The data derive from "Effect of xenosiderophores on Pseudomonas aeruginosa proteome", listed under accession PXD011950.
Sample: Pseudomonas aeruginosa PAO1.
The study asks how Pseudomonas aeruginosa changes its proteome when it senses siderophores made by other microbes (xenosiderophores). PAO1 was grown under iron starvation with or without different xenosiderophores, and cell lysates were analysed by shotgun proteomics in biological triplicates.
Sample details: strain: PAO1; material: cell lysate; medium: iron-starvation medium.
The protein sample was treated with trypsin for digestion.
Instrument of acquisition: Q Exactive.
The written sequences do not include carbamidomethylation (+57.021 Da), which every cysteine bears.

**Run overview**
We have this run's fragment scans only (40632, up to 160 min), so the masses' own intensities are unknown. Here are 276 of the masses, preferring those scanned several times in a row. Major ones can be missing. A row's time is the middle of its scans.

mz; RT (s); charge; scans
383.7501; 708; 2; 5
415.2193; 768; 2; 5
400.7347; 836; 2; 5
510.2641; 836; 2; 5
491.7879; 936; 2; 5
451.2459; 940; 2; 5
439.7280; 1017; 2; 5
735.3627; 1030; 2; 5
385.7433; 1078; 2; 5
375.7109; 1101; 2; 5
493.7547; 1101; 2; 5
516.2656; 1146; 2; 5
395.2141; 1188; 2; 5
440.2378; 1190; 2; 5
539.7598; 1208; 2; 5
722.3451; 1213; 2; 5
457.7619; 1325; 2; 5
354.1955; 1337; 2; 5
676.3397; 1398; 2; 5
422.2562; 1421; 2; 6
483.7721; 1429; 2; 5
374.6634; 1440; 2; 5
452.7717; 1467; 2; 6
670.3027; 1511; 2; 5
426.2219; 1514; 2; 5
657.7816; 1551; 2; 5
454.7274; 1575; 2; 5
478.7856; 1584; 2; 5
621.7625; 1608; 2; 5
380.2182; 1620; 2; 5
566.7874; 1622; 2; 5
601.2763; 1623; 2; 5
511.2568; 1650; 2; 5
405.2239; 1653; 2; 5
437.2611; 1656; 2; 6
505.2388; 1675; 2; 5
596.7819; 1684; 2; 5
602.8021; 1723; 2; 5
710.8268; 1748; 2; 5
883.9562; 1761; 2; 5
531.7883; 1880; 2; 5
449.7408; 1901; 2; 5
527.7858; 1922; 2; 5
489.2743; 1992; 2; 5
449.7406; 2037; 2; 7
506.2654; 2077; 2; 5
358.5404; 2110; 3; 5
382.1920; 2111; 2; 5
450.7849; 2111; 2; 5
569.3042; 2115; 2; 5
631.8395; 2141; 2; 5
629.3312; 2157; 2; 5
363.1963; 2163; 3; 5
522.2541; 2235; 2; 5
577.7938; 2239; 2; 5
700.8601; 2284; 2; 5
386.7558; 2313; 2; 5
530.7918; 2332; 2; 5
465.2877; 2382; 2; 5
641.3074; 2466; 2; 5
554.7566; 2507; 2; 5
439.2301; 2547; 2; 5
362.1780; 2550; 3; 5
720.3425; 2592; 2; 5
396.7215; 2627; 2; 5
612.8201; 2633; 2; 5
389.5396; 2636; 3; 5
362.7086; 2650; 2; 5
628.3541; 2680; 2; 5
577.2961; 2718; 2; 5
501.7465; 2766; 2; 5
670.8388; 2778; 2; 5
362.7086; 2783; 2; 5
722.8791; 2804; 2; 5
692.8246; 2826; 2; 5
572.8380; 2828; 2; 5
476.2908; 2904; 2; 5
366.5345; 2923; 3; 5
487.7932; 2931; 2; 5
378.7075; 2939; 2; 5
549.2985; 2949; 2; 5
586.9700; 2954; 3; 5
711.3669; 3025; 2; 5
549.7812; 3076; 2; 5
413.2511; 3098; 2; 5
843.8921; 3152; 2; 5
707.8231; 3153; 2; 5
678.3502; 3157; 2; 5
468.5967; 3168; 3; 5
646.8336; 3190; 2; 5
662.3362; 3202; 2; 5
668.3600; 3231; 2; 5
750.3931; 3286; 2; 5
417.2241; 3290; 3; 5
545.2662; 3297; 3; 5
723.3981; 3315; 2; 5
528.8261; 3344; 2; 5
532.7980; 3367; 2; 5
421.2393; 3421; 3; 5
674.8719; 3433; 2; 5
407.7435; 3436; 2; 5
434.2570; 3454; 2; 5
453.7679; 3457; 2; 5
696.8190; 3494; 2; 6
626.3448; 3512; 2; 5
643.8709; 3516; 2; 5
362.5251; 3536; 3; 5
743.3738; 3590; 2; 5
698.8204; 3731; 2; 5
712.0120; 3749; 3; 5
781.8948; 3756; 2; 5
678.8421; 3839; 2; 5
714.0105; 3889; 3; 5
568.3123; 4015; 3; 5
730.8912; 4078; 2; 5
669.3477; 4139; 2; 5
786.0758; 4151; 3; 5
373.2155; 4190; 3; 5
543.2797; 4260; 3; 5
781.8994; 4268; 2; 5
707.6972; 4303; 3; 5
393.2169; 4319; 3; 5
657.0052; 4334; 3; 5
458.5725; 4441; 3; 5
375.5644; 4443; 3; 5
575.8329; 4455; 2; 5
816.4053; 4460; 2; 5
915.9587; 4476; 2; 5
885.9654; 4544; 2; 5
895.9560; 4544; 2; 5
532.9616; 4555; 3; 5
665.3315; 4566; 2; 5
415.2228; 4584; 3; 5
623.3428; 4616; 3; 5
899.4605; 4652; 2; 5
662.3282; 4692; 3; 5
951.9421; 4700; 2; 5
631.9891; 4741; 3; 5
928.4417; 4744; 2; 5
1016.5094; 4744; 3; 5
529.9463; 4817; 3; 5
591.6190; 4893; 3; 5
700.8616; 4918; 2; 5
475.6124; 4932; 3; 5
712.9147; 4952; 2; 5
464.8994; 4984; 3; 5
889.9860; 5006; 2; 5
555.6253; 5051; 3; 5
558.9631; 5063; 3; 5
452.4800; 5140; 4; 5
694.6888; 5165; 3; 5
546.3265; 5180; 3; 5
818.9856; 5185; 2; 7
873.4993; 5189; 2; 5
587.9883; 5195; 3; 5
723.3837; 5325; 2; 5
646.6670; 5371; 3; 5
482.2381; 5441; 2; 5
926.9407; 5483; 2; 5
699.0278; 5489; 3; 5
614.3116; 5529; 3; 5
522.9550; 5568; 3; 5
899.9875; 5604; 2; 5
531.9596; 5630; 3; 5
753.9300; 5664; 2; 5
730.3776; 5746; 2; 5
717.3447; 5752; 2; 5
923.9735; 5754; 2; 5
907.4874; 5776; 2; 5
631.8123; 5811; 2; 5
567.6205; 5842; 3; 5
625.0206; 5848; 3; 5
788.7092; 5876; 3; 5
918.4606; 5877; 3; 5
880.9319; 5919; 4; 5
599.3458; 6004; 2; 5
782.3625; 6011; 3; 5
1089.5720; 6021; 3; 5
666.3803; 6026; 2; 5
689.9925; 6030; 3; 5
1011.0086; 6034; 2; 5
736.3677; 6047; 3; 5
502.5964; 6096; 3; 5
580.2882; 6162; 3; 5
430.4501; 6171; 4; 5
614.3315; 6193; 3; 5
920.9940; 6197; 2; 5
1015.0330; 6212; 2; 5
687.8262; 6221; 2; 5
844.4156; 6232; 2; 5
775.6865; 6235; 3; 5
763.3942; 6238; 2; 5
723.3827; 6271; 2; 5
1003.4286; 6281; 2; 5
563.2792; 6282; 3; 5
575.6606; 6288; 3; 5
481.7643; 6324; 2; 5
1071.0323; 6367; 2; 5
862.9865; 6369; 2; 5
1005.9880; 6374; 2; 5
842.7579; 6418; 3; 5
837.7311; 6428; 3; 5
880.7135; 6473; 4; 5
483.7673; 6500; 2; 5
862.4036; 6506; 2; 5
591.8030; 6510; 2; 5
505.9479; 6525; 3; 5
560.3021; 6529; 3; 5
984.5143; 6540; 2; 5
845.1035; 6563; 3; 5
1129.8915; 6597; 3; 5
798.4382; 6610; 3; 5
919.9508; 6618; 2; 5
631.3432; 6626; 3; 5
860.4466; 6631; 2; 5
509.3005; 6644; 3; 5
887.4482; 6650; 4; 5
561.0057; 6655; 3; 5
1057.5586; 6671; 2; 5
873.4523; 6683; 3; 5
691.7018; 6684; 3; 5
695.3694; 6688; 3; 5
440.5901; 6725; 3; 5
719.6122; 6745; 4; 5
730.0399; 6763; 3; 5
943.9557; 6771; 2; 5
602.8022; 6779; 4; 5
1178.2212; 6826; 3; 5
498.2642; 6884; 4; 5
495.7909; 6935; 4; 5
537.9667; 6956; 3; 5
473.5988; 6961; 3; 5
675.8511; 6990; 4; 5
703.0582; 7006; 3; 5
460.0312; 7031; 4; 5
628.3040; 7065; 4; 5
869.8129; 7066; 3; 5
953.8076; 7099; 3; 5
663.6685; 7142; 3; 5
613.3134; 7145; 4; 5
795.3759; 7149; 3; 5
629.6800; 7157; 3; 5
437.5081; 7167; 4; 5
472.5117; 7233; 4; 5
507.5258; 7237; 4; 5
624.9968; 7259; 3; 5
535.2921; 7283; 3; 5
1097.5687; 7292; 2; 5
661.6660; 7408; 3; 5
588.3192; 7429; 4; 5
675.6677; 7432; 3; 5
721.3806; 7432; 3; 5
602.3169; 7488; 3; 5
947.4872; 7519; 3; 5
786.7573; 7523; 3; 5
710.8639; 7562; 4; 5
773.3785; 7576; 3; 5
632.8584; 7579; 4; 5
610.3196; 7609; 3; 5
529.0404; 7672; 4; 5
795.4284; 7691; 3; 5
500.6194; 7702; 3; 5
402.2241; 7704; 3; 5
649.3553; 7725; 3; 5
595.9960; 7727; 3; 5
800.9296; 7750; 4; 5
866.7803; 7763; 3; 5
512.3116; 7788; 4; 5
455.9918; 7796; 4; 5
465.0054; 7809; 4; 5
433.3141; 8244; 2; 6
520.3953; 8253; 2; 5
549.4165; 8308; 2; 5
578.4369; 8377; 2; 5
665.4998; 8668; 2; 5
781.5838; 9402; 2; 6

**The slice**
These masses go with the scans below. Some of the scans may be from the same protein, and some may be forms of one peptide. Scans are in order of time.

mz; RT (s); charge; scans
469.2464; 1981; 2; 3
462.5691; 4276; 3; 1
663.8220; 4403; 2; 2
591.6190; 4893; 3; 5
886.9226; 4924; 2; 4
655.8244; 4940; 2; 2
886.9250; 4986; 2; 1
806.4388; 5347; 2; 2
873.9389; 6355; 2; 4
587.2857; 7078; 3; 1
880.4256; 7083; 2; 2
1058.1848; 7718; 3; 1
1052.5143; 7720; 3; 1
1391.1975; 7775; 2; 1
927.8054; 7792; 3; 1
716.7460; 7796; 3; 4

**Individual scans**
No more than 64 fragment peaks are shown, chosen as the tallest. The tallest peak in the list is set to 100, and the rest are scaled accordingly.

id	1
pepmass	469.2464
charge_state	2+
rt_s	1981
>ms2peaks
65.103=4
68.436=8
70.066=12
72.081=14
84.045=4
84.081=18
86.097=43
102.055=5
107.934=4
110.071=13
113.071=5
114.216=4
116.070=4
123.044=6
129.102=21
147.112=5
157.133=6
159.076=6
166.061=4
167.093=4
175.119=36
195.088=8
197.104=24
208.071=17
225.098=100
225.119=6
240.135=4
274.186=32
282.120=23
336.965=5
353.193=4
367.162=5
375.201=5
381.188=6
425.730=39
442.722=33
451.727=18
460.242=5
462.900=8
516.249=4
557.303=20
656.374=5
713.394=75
Assignment: SHGVGPEVR
Probability correct: 0.99
Ions assigned: 70.066 = Imm-P, 72.081 = Imm-V, 84.045 = Imm-E-H2O, 102.055 = Imm-E, 110.071 = Imm-H, 167.093 = int HG-CO, 175.119 = y1, 195.088 = int HG, 197.104 = a2, 225.098 = b2, 274.186 = y2, 282.120 = b3, 353.193 = a4, 381.188 = b4, 425.730 = y8²⁺, 460.242 = p-H2O²⁺, 557.303 = y5, 656.374 = y6, 713.394 = y7

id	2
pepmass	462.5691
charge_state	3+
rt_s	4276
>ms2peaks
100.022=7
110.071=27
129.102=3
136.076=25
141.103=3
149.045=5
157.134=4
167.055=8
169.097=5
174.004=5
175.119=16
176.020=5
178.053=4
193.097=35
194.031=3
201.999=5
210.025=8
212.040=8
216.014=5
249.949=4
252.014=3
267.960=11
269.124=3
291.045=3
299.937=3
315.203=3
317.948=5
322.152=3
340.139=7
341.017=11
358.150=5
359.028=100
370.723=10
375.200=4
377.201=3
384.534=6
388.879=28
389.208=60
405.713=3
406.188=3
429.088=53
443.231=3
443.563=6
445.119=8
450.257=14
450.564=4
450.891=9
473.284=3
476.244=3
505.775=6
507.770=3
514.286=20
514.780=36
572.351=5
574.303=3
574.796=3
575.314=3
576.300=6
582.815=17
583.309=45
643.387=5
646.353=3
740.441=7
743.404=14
Assignment: GYHERPALSAER
Probability correct: 0.99
Ions assigned: 110.071 = Imm-H, 136.076 = Imm-Y, 175.119 = y1, 193.097 = a2, 322.152 = b5²⁺, 340.139 = b3-H2O, 358.150 = b3, 375.200 = y3, 389.208 = y10³⁺, 443.563 = y11³⁺, 450.257 = y8²⁺, 505.775 = y9-H2O²⁺, 514.780 = y9²⁺, 574.303 = y10-H2O²⁺, 574.796 = y10-NH3²⁺, 575.314 = y5, 583.309 = y10²⁺, 646.353 = y6, 743.404 = y7

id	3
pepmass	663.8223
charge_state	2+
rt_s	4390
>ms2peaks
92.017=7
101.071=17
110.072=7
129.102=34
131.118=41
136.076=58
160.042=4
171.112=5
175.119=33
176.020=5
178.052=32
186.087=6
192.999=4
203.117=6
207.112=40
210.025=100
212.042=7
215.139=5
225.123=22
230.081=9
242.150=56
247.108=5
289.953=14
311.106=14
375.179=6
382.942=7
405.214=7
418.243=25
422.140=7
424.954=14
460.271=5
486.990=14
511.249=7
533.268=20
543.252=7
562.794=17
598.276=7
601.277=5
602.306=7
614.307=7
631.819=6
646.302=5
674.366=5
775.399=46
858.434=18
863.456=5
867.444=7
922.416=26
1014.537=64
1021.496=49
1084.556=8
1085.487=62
Assignment: LQYM[Oxidation]IEDSGVR
Probability correct: 0.99
Ions assigned: 101.071 = Imm-Q, 136.076 = Imm-Y, 175.119 = y1, 225.123 = b2-NH3, 242.150 = b2, 405.214 = b3, 418.243 = y4, 511.249 = y9-CH4SO²⁺, 533.268 = y5, 543.252 = y9²⁺, 598.276 = y10-H2O²⁺, 631.819 = p-CH4SO²⁺, 775.399 = y7, 858.434 = y8-CH4SO, 922.416 = y8, 1021.496 = y9-CH4SO, 1085.487 = y9

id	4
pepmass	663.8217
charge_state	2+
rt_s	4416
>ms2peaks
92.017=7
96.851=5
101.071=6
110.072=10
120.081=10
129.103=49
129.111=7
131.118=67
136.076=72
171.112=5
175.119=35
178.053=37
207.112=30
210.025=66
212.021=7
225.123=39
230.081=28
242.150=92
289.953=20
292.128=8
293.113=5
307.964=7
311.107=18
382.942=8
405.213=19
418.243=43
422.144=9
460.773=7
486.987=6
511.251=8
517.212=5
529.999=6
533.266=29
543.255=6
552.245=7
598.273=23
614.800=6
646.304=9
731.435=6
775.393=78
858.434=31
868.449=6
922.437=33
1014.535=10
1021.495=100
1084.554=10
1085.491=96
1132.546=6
The same precursor as scan 3 and at about the same time. Shared peaks include that scan's b3, y1, y4, y5, y7, y8, y9 and y9²⁺.
Assignment: LQYM[Oxidation]IEDSGVR
Probability correct: 0.99
Ions assigned: 101.071 = Imm-Q, 136.076 = Imm-Y, 175.119 = y1, 225.123 = b2-NH3, 242.150 = b2, 292.128 = int QY, 311.107 = int YM[Oxidation], 405.213 = b3, 418.243 = y4, 511.251 = y9-CH4SO²⁺, 533.266 = y5, 543.255 = y9²⁺, 552.245 = b4, 598.273 = y10-H2O²⁺, 775.393 = y7, 858.434 = y8-CH4SO, 922.437 = y8, 1021.495 = y9-CH4SO, 1085.491 = y9

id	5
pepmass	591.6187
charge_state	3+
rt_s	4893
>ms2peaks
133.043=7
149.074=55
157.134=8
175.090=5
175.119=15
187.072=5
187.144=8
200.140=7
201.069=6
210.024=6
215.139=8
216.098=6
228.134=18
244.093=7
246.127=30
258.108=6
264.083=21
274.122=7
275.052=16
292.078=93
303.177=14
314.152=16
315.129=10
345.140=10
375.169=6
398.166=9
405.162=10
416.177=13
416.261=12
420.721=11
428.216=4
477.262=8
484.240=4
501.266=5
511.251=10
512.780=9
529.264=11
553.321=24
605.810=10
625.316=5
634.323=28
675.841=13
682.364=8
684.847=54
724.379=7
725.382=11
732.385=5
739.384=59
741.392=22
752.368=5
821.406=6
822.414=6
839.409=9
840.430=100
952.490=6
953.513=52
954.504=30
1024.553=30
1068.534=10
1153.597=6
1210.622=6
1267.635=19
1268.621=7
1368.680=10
Assignment: MCITGGEALTGEHLQR
Probability correct: 0.99
Ions assigned: 133.043 = Imm-C(cam), 175.119 = y1, 187.072 = int GE, 187.144 = int IT-CO, 215.139 = int IT, 216.098 = int TGG, 244.093 = int GGE, 246.127 = int CI-CO, 258.108 = int GEA, 264.083 = a2, 274.122 = int CI, 292.078 = b2, 303.177 = y2, 315.129 = int GGEA, 345.140 = int TGGE, 375.169 = int CIT, 405.162 = b3, 416.261 = y3, 420.721 = y7²⁺, 477.262 = y8²⁺, 512.780 = y9²⁺, 553.321 = y4, 605.810 = y11²⁺, 625.316 = y12-H2O²⁺, 634.323 = y12²⁺, 675.841 = y13-H2O²⁺, 682.364 = y5, 684.847 = y13²⁺, 732.385 = y14-H2O²⁺, 739.384 = y6, 741.392 = y14²⁺, 821.406 = y15²⁺, 822.414 = y7-H2O, 840.430 = y7, 953.513 = y8, 1024.553 = y9, 1153.597 = y10, 1210.622 = y11, 1267.635 = y12, 1368.680 = y13

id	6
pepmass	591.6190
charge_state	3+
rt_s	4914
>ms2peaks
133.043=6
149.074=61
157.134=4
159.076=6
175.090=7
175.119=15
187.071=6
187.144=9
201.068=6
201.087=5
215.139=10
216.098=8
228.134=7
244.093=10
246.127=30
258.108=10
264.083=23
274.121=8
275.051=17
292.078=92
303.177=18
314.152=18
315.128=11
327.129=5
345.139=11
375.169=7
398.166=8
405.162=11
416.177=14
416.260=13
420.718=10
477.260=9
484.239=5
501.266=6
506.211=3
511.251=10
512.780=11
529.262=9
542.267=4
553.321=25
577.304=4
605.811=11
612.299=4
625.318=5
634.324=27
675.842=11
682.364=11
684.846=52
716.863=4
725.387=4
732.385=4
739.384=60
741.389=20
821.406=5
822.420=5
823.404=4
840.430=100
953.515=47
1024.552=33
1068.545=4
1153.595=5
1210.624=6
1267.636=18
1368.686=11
Same precursor as scan 5 and at about the same time. Recurring here: scan 5's y11, y11²⁺, y12, y12²⁺, y13, y13²⁺, y14²⁺ and y15²⁺.
Assignment: MCITGGEALTGEHLQR
Probability correct: 0.99
Ions assigned: 133.043 = Imm-C(cam), 159.076 = int TG, 175.119 = y1, 187.071 = int GE, 187.144 = int IT-CO, 201.087 = int EA, 215.139 = int IT, 216.098 = int TGG, 244.093 = int GGE, 246.127 = int CI-CO, 258.108 = int GEA, 264.083 = a2, 274.121 = int CI, 292.078 = b2, 303.177 = y2, 315.128 = int GGEA, 345.139 = int TGGE, 375.169 = int CIT, 405.162 = b3, 416.260 = y3, 420.718 = y7²⁺, 477.260 = y8²⁺, 506.211 = b4, 512.780 = y9²⁺, 553.321 = y4, 577.304 = y10²⁺, 605.811 = y11²⁺, 625.318 = y12-H2O²⁺, 634.324 = y12²⁺, 675.842 = y13-H2O²⁺, 682.364 = y5, 684.846 = y13²⁺, 732.385 = y14-H2O²⁺, 739.384 = y6, 741.389 = y14²⁺, 821.406 = y15²⁺, 822.420 = y7-H2O, 823.404 = y7-NH3, 840.430 = y7, 953.515 = y8, 1024.552 = y9, 1153.595 = y10, 1210.624 = y11, 1267.636 = y12, 1368.686 = y13

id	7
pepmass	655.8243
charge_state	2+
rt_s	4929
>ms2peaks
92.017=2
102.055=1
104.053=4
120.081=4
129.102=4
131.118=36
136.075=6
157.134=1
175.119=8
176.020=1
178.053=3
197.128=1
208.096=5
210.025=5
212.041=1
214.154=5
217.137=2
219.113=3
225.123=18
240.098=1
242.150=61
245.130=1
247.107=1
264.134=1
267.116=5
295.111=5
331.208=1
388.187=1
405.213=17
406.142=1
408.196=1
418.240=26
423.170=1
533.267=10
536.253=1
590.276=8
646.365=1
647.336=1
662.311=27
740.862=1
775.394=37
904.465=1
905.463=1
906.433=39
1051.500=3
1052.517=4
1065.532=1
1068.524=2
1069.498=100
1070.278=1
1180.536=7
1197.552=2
Against scan 4, this peptide measures about 15.99 Da lighter. Shared peaks include scan 4's b2, b3, y1, y4, y5 and y7. Moved by the same mass: that scan's b4 to 536.253, y8 to 906.433, y9 to 1069.498.
Assignment: LQYMIEDSGVR
Probability correct: 0.99
Ions assigned: 102.055 = Imm-E, 104.053 = Imm-M, 136.075 = Imm-Y, 175.119 = y1, 214.154 = a2, 217.137 = int MI-CO, 225.123 = b2-NH3, 242.150 = b2, 245.130 = int MI, 267.116 = int YM-CO, 295.111 = int YM, 331.208 = y3, 388.187 = b3-NH3, 405.213 = b3, 408.196 = int YMI, 418.240 = y4, 423.170 = int QYM, 533.267 = y5, 536.253 = b4, 590.276 = y10-H2O²⁺, 662.311 = y6, 775.394 = y7, 906.433 = y8, 1069.498 = y9, 1180.536 = y10-NH3, 1197.552 = y10

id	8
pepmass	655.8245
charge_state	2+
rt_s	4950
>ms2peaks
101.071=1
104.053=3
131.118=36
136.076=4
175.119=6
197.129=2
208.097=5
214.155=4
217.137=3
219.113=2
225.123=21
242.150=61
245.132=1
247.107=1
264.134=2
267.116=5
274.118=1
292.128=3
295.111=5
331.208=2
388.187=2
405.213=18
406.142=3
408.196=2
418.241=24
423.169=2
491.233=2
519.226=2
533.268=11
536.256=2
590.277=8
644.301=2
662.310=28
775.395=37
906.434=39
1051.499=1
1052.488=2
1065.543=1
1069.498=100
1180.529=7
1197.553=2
The same precursor as scan 7 and at about the same time. Recurring here: that scan's y3, y4, y5, y6, y7, y8, y9 and y10.
Assignment: LQYMIEDSGVR
Probability correct: 0.99
Ions assigned: 101.071 = Imm-Q, 104.053 = Imm-M, 136.076 = Imm-Y, 175.119 = y1, 214.155 = a2, 217.137 = int MI-CO, 225.123 = b2-NH3, 242.150 = b2, 245.132 = int MI, 264.134 = int QY-CO, 267.116 = int YM-CO, 292.128 = int QY, 295.111 = int YM, 331.208 = y3, 388.187 = b3-NH3, 405.213 = b3, 408.196 = int YMI, 418.241 = y4, 423.169 = int QYM, 519.226 = b4-NH3, 533.268 = y5, 536.256 = b4, 590.277 = y10-H2O²⁺, 644.301 = y6-H2O, 662.310 = y6, 775.395 = y7, 906.434 = y8, 1069.498 = y9, 1180.529 = y10-NH3, 1197.553 = y10

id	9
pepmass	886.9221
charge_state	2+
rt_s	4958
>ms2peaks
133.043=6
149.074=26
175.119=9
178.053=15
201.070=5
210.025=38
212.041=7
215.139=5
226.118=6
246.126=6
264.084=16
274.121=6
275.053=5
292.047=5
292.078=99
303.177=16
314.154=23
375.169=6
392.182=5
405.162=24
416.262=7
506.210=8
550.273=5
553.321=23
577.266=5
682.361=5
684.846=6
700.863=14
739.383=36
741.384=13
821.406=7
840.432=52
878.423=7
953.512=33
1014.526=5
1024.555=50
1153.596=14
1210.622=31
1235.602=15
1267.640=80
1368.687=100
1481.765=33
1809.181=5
Same neutral mass as scan 5, in a different charge state. Shared peaks include that scan's y9, y10, y11, y12, y13, y13²⁺, y14²⁺ and y15²⁺.
Assignment: MCITGGEALTGEHLQR
Probability correct: 0.99
Ions assigned: 133.043 = Imm-C(cam), 175.119 = y1, 215.139 = int IT, 246.126 = int CI-CO, 264.084 = a2, 274.121 = int CI, 292.078 = b2, 303.177 = y2, 375.169 = int CIT, 405.162 = b3, 416.262 = y3, 506.210 = b4, 553.321 = y4, 682.361 = y5, 684.846 = y13²⁺, 739.383 = y6, 741.384 = y14²⁺, 821.406 = y15²⁺, 840.432 = y7, 953.512 = y8, 1024.555 = y9, 1153.596 = y10, 1210.622 = y11, 1267.640 = y12, 1368.687 = y13, 1481.765 = y14

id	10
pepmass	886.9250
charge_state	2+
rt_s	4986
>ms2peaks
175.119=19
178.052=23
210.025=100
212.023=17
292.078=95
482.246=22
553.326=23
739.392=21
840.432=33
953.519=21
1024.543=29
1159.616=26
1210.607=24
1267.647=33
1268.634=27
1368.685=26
Same neutral mass as scan 6, in a different charge state. Shared peaks include scan 6's y4, y6, y7, y8, y9, y11, y12 and y13.
Assignment: MCITGGEALTGEHLQR
Probability correct: 0.99
Ions assigned: 175.119 = y1, 292.078 = b2, 553.326 = y4, 739.392 = y6, 840.432 = y7, 953.519 = y8, 1024.543 = y9, 1210.607 = y11, 1267.647 = y12, 1368.685 = y13

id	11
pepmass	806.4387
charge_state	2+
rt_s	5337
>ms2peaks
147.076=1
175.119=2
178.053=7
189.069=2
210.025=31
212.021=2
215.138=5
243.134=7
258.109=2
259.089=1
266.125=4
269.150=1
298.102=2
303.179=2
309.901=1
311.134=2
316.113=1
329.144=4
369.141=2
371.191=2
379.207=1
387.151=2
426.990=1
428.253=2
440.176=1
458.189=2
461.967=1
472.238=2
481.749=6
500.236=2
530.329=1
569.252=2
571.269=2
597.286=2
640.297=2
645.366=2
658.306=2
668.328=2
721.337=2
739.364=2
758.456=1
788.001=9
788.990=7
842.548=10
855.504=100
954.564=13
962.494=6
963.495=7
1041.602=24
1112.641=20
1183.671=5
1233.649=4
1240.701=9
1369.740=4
Assignment: LEEGAASVPIGSVVGAR
Probability correct: 0.99
Ions assigned: 175.119 = y1, 215.138 = a2, 243.134 = b2, 258.109 = int EGA, 298.102 = int EEG-H2O, 303.179 = y3, 316.113 = int EEG, 329.144 = int EGAA, 387.151 = int EEGA, 428.253 = y9²⁺, 472.238 = a5, 500.236 = b5, 571.269 = b6, 640.297 = b7-H2O, 645.366 = y7, 658.306 = b7, 739.364 = b8-H2O, 758.456 = y8, 855.504 = y9, 954.564 = y10, 1041.602 = y11, 1112.641 = y12, 1183.671 = y13, 1240.701 = y14, 1369.740 = y15

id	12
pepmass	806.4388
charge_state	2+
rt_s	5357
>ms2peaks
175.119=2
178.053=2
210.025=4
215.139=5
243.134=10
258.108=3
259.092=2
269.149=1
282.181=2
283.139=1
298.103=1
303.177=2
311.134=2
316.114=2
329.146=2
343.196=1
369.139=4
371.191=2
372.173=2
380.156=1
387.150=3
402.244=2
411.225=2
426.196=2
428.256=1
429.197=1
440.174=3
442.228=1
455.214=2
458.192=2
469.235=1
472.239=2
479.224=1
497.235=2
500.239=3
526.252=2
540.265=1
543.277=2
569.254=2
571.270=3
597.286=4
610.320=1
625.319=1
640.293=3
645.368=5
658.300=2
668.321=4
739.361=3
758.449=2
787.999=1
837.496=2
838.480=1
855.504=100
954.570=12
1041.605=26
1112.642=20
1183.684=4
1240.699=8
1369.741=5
Same precursor as scan 11 and at about the same time. The peaks in common include scan 11's y9, y9²⁺, y10, y11, y12, y13, y14 and y15.
Assignment: LEEGAASVPIGSVVGAR
Probability correct: 0.99
Ions assigned: 175.119 = y1, 215.139 = a2, 243.134 = b2, 258.108 = int EGA, 259.092 = int EE, 298.103 = int EEG-H2O, 303.177 = y3, 316.114 = int EEG, 329.146 = int EGAA, 343.196 = int GSVV, 372.173 = b3, 387.150 = int EEGA, 402.244 = y4, 428.256 = y9²⁺, 429.197 = b4, 472.239 = a5, 500.239 = b5, 543.277 = a6, 571.270 = b6, 640.293 = b7-H2O, 645.368 = y7, 658.300 = b7, 739.361 = b8-H2O, 758.449 = y8, 837.496 = y9-H2O, 838.480 = y9-NH3, 855.504 = y9, 954.570 = y10, 1041.605 = y11, 1112.642 = y12, 1183.684 = y13, 1240.699 = y14, 1369.741 = y15

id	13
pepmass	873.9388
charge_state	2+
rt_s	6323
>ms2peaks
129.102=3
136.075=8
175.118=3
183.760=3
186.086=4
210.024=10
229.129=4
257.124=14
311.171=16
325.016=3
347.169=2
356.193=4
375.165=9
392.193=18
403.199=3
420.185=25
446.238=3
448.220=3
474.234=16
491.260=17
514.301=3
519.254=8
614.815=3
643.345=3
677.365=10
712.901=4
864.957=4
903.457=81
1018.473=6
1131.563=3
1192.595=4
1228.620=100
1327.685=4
Assignment: AGGAYVPLDPEYPLER
Probability correct: 0.99
Ions assigned: 136.075 = Imm-Y, 175.118 = y1, 186.086 = b3, 229.129 = a4, 257.124 = b4, 392.193 = a5, 420.185 = b5, 491.260 = a6, 514.301 = y4, 519.254 = b6, 614.815 = y10²⁺, 677.365 = y5, 903.457 = y7, 1018.473 = y8, 1131.563 = y9, 1228.620 = y10, 1327.685 = y11

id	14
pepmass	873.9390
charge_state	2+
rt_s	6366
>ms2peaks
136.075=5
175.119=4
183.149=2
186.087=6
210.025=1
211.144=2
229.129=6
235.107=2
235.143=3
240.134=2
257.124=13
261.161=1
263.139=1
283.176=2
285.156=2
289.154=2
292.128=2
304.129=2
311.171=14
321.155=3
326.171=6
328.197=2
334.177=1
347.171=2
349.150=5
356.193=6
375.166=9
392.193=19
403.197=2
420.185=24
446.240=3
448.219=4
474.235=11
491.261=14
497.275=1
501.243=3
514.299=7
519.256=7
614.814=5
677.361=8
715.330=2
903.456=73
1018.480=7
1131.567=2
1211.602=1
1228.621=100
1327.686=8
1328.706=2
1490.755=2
The same precursor as scan 13. Shared peaks include scan 13's y4, y5, y7, y8, y9, y10, y10²⁺ and y11.
Assignment: AGGAYVPLDPEYPLER
Probability correct: 0.99
Ions assigned: 136.075 = Imm-Y, 175.119 = y1, 183.149 = int PL-CO, 186.087 = b3, 211.144 = int PL, 229.129 = a4, 235.107 = int AY, 235.143 = int YV-CO, 257.124 = b4, 263.139 = int YV, 292.128 = int GAY, 326.171 = int PLD, 334.177 = int AYV, 349.150 = int GGAY, 392.193 = a5, 420.185 = b5, 491.261 = a6, 497.275 = y4-NH3, 501.243 = b6-H2O, 514.299 = y4, 519.256 = b6, 614.814 = y10²⁺, 677.361 = y5, 715.330 = int PLDPEY, 903.456 = y7, 1018.480 = y8, 1131.567 = y9, 1211.602 = y10-NH3, 1228.621 = y10, 1327.686 = y11, 1490.755 = y12

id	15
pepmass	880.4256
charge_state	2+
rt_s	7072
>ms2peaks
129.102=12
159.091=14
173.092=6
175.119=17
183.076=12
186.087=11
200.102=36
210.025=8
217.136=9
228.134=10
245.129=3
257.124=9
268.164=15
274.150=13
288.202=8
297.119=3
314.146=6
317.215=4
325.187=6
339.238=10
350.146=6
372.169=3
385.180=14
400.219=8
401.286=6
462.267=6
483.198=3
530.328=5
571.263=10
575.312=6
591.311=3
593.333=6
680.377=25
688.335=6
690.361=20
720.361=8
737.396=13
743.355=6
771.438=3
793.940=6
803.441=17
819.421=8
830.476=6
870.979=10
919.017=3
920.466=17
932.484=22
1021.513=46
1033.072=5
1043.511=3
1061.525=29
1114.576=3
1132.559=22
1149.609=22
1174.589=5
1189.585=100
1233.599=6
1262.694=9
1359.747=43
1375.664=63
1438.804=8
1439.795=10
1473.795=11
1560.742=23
Assignment: AQGQWGAEEICELIR
Probability correct: 0.99
Ions assigned: 159.091 = Imm-W, 175.119 = y1, 183.076 = b2-NH3, 186.087 = int QG, 200.102 = b2, 257.124 = b3, 288.202 = y2, 314.146 = int QGQ, 372.169 = int GQW, 385.180 = b4, 401.286 = y3, 530.328 = y4, 571.263 = b5, 688.335 = y11²⁺, 690.361 = y5, 743.355 = y12-H2O²⁺, 803.441 = y6, 932.484 = y7, 1043.511 = y8-H2O, 1061.525 = y8, 1132.559 = y9, 1189.585 = y10, 1375.664 = y11, 1560.742 = y13

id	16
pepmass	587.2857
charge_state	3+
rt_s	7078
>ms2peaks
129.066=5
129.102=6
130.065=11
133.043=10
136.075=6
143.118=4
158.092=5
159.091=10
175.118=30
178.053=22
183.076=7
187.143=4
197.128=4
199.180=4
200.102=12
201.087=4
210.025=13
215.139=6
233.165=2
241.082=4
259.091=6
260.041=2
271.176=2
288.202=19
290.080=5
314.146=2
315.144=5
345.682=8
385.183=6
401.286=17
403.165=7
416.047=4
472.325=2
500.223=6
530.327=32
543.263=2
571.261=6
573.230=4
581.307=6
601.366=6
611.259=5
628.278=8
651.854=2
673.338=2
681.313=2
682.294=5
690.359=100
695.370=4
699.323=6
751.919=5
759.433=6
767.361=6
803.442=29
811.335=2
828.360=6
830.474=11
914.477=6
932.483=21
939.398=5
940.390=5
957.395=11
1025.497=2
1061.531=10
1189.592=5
Same neutral mass as scan 15, at another charge and at about the same time. Shared peaks include scan 15's y2, y3, y4, y5, y6, y7, y8 and y10.
Assignment: AQGQWGAEEICELIR
Probability correct: 0.99
Ions assigned: 129.066 = int GA, 133.043 = Imm-C(cam), 158.092 = y1-NH3, 159.091 = Imm-W, 175.118 = y1, 183.076 = b2-NH3, 200.102 = b2, 201.087 = int AE, 241.082 = int EE-H2O, 259.091 = int EE, 271.176 = y2-NH3, 288.202 = y2, 290.080 = int CE, 314.146 = int QGQ, 315.144 = int QW, 345.682 = y5²⁺, 385.183 = b4, 401.286 = y3, 403.165 = int EIC, 500.223 = int QGQW, 530.327 = y4, 543.263 = a5, 571.261 = b5, 611.259 = b6-NH3, 628.278 = b6, 673.338 = y5-NH3, 681.313 = b7-H2O, 682.294 = b7-NH3, 690.359 = y5, 699.323 = b7, 803.442 = y6, 811.335 = b8-NH3, 828.360 = b8, 914.477 = y7-H2O, 932.483 = y7, 939.398 = b9-H2O, 957.395 = b9, 1061.531 = y8, 1189.592 = y10

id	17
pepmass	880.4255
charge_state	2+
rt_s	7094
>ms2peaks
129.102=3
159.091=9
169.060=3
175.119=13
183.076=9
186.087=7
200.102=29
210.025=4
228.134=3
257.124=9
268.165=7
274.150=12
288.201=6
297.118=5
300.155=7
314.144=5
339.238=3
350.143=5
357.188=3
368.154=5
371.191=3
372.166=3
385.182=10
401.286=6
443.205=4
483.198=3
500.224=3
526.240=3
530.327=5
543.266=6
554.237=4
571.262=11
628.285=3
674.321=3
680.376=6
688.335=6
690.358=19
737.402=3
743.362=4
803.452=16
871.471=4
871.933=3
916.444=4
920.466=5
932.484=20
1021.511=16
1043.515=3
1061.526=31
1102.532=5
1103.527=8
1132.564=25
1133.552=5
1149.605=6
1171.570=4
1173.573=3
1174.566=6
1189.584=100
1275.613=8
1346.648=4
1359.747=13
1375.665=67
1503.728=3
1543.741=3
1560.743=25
Same precursor as scan 15 and at about the same time. The peaks in common include that scan's y5, y7, y8, y9, y10, y11, y11²⁺ and y13.
Assignment: AQGQWGAEEICELIR
Probability correct: 0.99
Ions assigned: 159.091 = Imm-W, 175.119 = y1, 183.076 = b2-NH3, 186.087 = int QG, 200.102 = b2, 257.124 = b3, 288.201 = y2, 314.144 = int QGQ, 357.188 = a4, 368.154 = b4-NH3, 372.166 = int GQW, 385.182 = b4, 401.286 = y3, 443.205 = int QWGA, 500.224 = int QGQW, 530.327 = y4, 543.266 = a5, 554.237 = b5-NH3, 571.262 = b5, 628.285 = b6, 688.335 = y11²⁺, 690.358 = y5, 743.362 = y12-H2O²⁺, 932.484 = y7, 1043.515 = y8-H2O, 1061.526 = y8, 1132.564 = y9, 1171.570 = y10-H2O, 1189.584 = y10, 1375.665 = y11, 1503.728 = y12, 1560.743 = y13

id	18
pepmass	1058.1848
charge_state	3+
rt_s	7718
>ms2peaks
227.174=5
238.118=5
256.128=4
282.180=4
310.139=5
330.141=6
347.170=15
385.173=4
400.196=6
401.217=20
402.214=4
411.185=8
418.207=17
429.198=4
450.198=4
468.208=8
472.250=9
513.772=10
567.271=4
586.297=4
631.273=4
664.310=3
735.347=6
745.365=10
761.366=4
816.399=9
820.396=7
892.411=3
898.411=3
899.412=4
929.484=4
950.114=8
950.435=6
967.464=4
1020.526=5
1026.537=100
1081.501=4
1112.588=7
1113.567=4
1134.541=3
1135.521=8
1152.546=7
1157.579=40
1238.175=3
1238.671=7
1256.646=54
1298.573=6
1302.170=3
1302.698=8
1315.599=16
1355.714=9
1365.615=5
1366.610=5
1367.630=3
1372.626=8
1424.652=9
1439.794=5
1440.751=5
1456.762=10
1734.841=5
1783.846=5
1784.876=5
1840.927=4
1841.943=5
Assignment: QAFAPASFFNAYGP[Oxidation]TETVVMPLACLAPER with an M+1 precursor
Probability correct: 0.99
Ions assigned: 238.118 = int PAS-H2O, 256.128 = int PAS, 282.180 = int PLA, 330.141 = b3-NH3, 347.170 = b3, 400.196 = b4-H2O, 401.217 = y3, 418.207 = b4, 472.250 = y4, 513.772 = y9²⁺, 586.297 = b6, 664.310 = int PASFFN, 745.365 = y6, 816.399 = y7, 820.396 = b8, 929.484 = y8, 950.435 = b9-NH3, 967.464 = b9, 1026.537 = y9, 1081.501 = b10, 1134.541 = b11-H2O, 1135.521 = b11-NH3, 1152.546 = b11, 1157.579 = y10, 1256.646 = y11, 1298.573 = b12-NH3, 1315.599 = b12, 1355.714 = y12, 1372.626 = b13, 1456.762 = y13

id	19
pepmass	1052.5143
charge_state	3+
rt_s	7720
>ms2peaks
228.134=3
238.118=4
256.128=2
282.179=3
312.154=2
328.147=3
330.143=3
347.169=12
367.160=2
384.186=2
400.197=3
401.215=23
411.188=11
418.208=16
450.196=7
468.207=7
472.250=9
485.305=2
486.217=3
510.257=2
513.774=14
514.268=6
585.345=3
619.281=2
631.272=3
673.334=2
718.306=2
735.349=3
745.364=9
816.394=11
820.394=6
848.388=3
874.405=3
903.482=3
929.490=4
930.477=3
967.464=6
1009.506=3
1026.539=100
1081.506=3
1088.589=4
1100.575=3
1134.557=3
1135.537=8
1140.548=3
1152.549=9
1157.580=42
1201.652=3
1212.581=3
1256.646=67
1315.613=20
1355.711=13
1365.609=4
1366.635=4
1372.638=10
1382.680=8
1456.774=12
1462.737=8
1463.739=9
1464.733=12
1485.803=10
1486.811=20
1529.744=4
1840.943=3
Assignment: QAFAPASFFNAYGPTETVVMPLACLAPER
Probability correct: 0.98
Ions assigned: 238.118 = int PAS-H2O, 256.128 = int PAS, 282.179 = int PLA, 328.147 = int PTE, 330.143 = b3-NH3, 347.169 = b3, 384.186 = y3-NH3, 400.197 = b4-H2O, 401.215 = y3, 418.208 = b4, 472.250 = y4, 513.774 = y9²⁺, 585.345 = y5, 673.334 = b7, 745.364 = y6, 816.394 = y7, 820.394 = b8, 929.490 = y8, 967.464 = b9, 1009.506 = y9-NH3, 1026.539 = y9, 1081.506 = b10, 1134.557 = b11-H2O, 1135.537 = b11-NH3, 1140.548 = y10-NH3, 1152.549 = b11, 1157.580 = y10, 1256.646 = y11, 1315.613 = b12, 1355.711 = y12, 1372.638 = b13, 1456.774 = y13, 1840.943 = y17

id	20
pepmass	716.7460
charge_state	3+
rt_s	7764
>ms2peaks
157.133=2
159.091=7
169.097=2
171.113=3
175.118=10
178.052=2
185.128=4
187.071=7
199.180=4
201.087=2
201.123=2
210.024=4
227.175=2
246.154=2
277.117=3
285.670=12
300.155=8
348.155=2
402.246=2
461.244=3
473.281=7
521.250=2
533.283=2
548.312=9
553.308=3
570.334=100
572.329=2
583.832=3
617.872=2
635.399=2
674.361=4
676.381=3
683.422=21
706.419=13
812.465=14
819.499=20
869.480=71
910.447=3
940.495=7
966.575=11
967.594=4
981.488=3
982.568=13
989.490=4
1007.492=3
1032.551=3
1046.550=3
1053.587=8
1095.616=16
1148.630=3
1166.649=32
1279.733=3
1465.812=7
Assignment: LLLSHAALFEALGELPAGVAR
Probability correct: 0.99
Ions assigned: 157.133 = int AL-CO, 169.097 = int PA, 171.113 = int LG, 175.118 = y1, 185.128 = int AL, 187.071 = int GE, 199.180 = a2, 201.087 = int EA, 201.123 = int LS, 227.175 = b2, 246.154 = y2, 277.117 = int FE, 285.670 = y6²⁺, 300.155 = int LGE, 348.155 = int FEA, 402.246 = y4, 473.281 = y5, 548.312 = b10²⁺, 553.308 = y6-NH3, 570.334 = y6, 583.832 = b11²⁺, 683.422 = y7, 706.419 = b7, 812.465 = y8, 819.499 = b8, 869.480 = y9, 966.575 = b9, 982.568 = y10, 1053.587 = y11, 1095.616 = b10, 1148.630 = b11-H2O, 1166.649 = b11, 1279.733 = b12, 1465.812 = b14

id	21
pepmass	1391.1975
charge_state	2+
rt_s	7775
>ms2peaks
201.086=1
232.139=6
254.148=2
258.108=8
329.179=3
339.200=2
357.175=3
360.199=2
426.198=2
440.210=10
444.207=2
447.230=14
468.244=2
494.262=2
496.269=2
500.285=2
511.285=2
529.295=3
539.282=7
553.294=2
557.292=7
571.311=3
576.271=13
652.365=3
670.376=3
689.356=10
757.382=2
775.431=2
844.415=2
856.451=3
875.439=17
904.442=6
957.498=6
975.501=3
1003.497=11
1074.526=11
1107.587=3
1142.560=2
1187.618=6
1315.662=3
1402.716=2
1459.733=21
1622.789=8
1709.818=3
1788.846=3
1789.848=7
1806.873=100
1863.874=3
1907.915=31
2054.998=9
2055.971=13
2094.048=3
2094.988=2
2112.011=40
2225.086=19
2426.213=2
Assignment: AEGVSILGFTPSYGSQLAQWLESQGR
Probability correct: 0.99
Ions assigned: 201.086 = b2, 232.139 = y2, 258.108 = b3, 329.179 = a4, 357.175 = b4, 360.199 = y3, 426.198 = b5-H2O, 444.207 = b5, 447.230 = y4, 529.295 = a6, 539.282 = b6-H2O, 557.292 = b6, 576.271 = y5, 652.365 = b7-H2O, 670.376 = b7, 689.356 = y6, 856.451 = b9-H2O, 875.439 = y7, 957.498 = b10-H2O, 975.501 = b10, 1003.497 = y8, 1074.526 = y9, 1187.618 = y10, 1315.662 = y11, 1402.716 = y12, 1459.733 = y13, 1622.789 = y14, 1709.818 = y15, 1788.846 = y16-H2O, 1789.848 = y16-NH3, 1806.873 = y16, 1907.915 = y17, 2054.998 = y18, 2094.988 = y19-NH3, 2112.011 = y19, 2225.086 = y20

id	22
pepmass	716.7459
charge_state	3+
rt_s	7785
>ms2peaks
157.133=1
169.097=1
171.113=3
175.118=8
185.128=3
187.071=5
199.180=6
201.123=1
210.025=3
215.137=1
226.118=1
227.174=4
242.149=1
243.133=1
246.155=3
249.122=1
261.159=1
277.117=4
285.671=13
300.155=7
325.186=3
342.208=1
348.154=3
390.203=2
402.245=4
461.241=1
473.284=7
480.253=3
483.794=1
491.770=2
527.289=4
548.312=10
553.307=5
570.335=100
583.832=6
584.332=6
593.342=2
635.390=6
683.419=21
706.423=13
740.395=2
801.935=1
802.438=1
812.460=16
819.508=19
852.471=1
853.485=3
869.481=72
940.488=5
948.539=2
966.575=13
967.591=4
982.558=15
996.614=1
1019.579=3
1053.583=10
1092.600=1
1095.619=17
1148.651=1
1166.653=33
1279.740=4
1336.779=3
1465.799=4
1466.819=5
The same precursor as scan 20 and at about the same time. Recurring here: scan 20's y4, y5, y6, y6²⁺, y7, y8, y9 and y10.
Assignment: LLLSHAALFEALGELPAGVAR
Probability correct: 0.99
Ions assigned: 157.133 = int AL-CO, 169.097 = int PA, 171.113 = int LG, 175.118 = y1, 185.128 = int AL, 187.071 = int GE, 199.180 = a2, 201.123 = int LS, 215.137 = int EL-CO, 226.118 = int PAG, 227.174 = b2, 242.149 = int ALG, 243.133 = int EL, 246.155 = y2, 249.122 = int FE-CO, 261.159 = int LF, 277.117 = int FE, 285.671 = y6²⁺, 300.155 = int LGE, 325.186 = int PAGV, 348.154 = int FEA, 390.203 = int LFE, 402.245 = y4, 461.241 = int ALFE, 473.284 = y5, 483.794 = b9²⁺, 548.312 = b10²⁺, 553.307 = y6-NH3, 570.335 = y6, 583.832 = b11²⁺, 584.332 = b11²⁺ iso1, 635.390 = b6, 683.419 = y7, 706.423 = b7, 812.460 = y8, 819.508 = b8, 869.481 = y9, 966.575 = b9, 982.558 = y10, 1095.619 = b10, 1148.651 = b11-H2O, 1166.653 = b11, 1279.740 = b12, 1465.799 = b14

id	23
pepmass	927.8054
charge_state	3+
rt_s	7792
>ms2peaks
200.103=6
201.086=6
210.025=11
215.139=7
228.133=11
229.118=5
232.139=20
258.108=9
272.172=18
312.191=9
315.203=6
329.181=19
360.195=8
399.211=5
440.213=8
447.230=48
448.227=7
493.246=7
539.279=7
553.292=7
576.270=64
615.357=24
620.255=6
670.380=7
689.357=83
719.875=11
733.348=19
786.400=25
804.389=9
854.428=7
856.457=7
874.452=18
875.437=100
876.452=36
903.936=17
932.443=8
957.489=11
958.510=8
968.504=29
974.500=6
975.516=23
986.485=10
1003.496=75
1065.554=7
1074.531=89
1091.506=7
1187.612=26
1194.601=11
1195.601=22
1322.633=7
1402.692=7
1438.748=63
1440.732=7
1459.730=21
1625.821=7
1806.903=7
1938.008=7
The same neutral mass as scan 21, in a different charge state and at about the same time. Shared peaks include scan 21's y6, y7, y8, y9, y10, y12, y13 and y16.
Assignment: AEGVSILGFTPSYGSQLAQWLESQGR
Probability correct: 0.90
Ions assigned: 200.103 = int AQ, 201.086 = b2, 232.139 = y2, 258.108 = b3, 329.181 = int SQL, 360.195 = y3, 447.230 = y4, 493.246 = y8-H2O²⁺, 539.279 = b6-H2O, 576.270 = y5, 670.380 = b7, 689.357 = y6, 856.457 = b9-H2O, 874.452 = b9, 875.437 = y7, 903.936 = y16²⁺, 957.489 = b10-H2O, 975.516 = b10, 986.485 = y8-NH3, 1003.496 = y8, 1074.531 = y9, 1187.612 = y10, 1402.692 = y12, 1459.730 = y13, 1806.903 = y16

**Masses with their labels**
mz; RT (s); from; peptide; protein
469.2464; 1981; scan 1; SHGVGPEVR; pvdL
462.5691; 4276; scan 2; GYHERPALSAER; pvdL
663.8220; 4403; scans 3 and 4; LQYM[Oxidation]IEDSGVR; pvdL
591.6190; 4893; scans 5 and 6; MCITGGEALTGEHLQR; pvdL
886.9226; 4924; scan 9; MCITGGEALTGEHLQR; pvdL
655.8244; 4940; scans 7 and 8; LQYMIEDSGVR; pvdL
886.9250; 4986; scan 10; MCITGGEALTGEHLQR; pvdL
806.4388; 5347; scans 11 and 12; LEEGAASVPIGSVVGAR; pvdL
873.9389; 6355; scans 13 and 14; AGGAYVPLDPEYPLER; pvdL
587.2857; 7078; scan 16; AQGQWGAEEICELIR; pvdL
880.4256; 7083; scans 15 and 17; AQGQWGAEEICELIR; pvdL
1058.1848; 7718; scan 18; QAFAPASFFNAYGP[Oxidation]TETVVMPLACLAPER with an M+1 precursor; pvdL
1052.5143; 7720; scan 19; QAFAPASFFNAYGPTETVVMPLACLAPER; pvdL
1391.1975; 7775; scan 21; AEGVSILGFTPSYGSQLAQWLESQGR; pvdL
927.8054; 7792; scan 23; AEGVSILGFTPSYGSQLAQWLESQGR; pvdL
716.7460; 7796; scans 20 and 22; LLLSHAALFEALGELPAGVAR; pvdL

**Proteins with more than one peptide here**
- Scans 1, 2, 3, 4, 5, 6, 7, 8, 9, 10, 11, 12, 13, 14, 15, 16, 17, 18, 19, 20, 21, 22 and 23: 10 peptides of PvdL (pvdL, Q9I157). These scans cover residues 2230-2238, 2259-2306, 2404-2444, 2450-2465, 2468-2513 and 2543-2554 of its 4342 residues.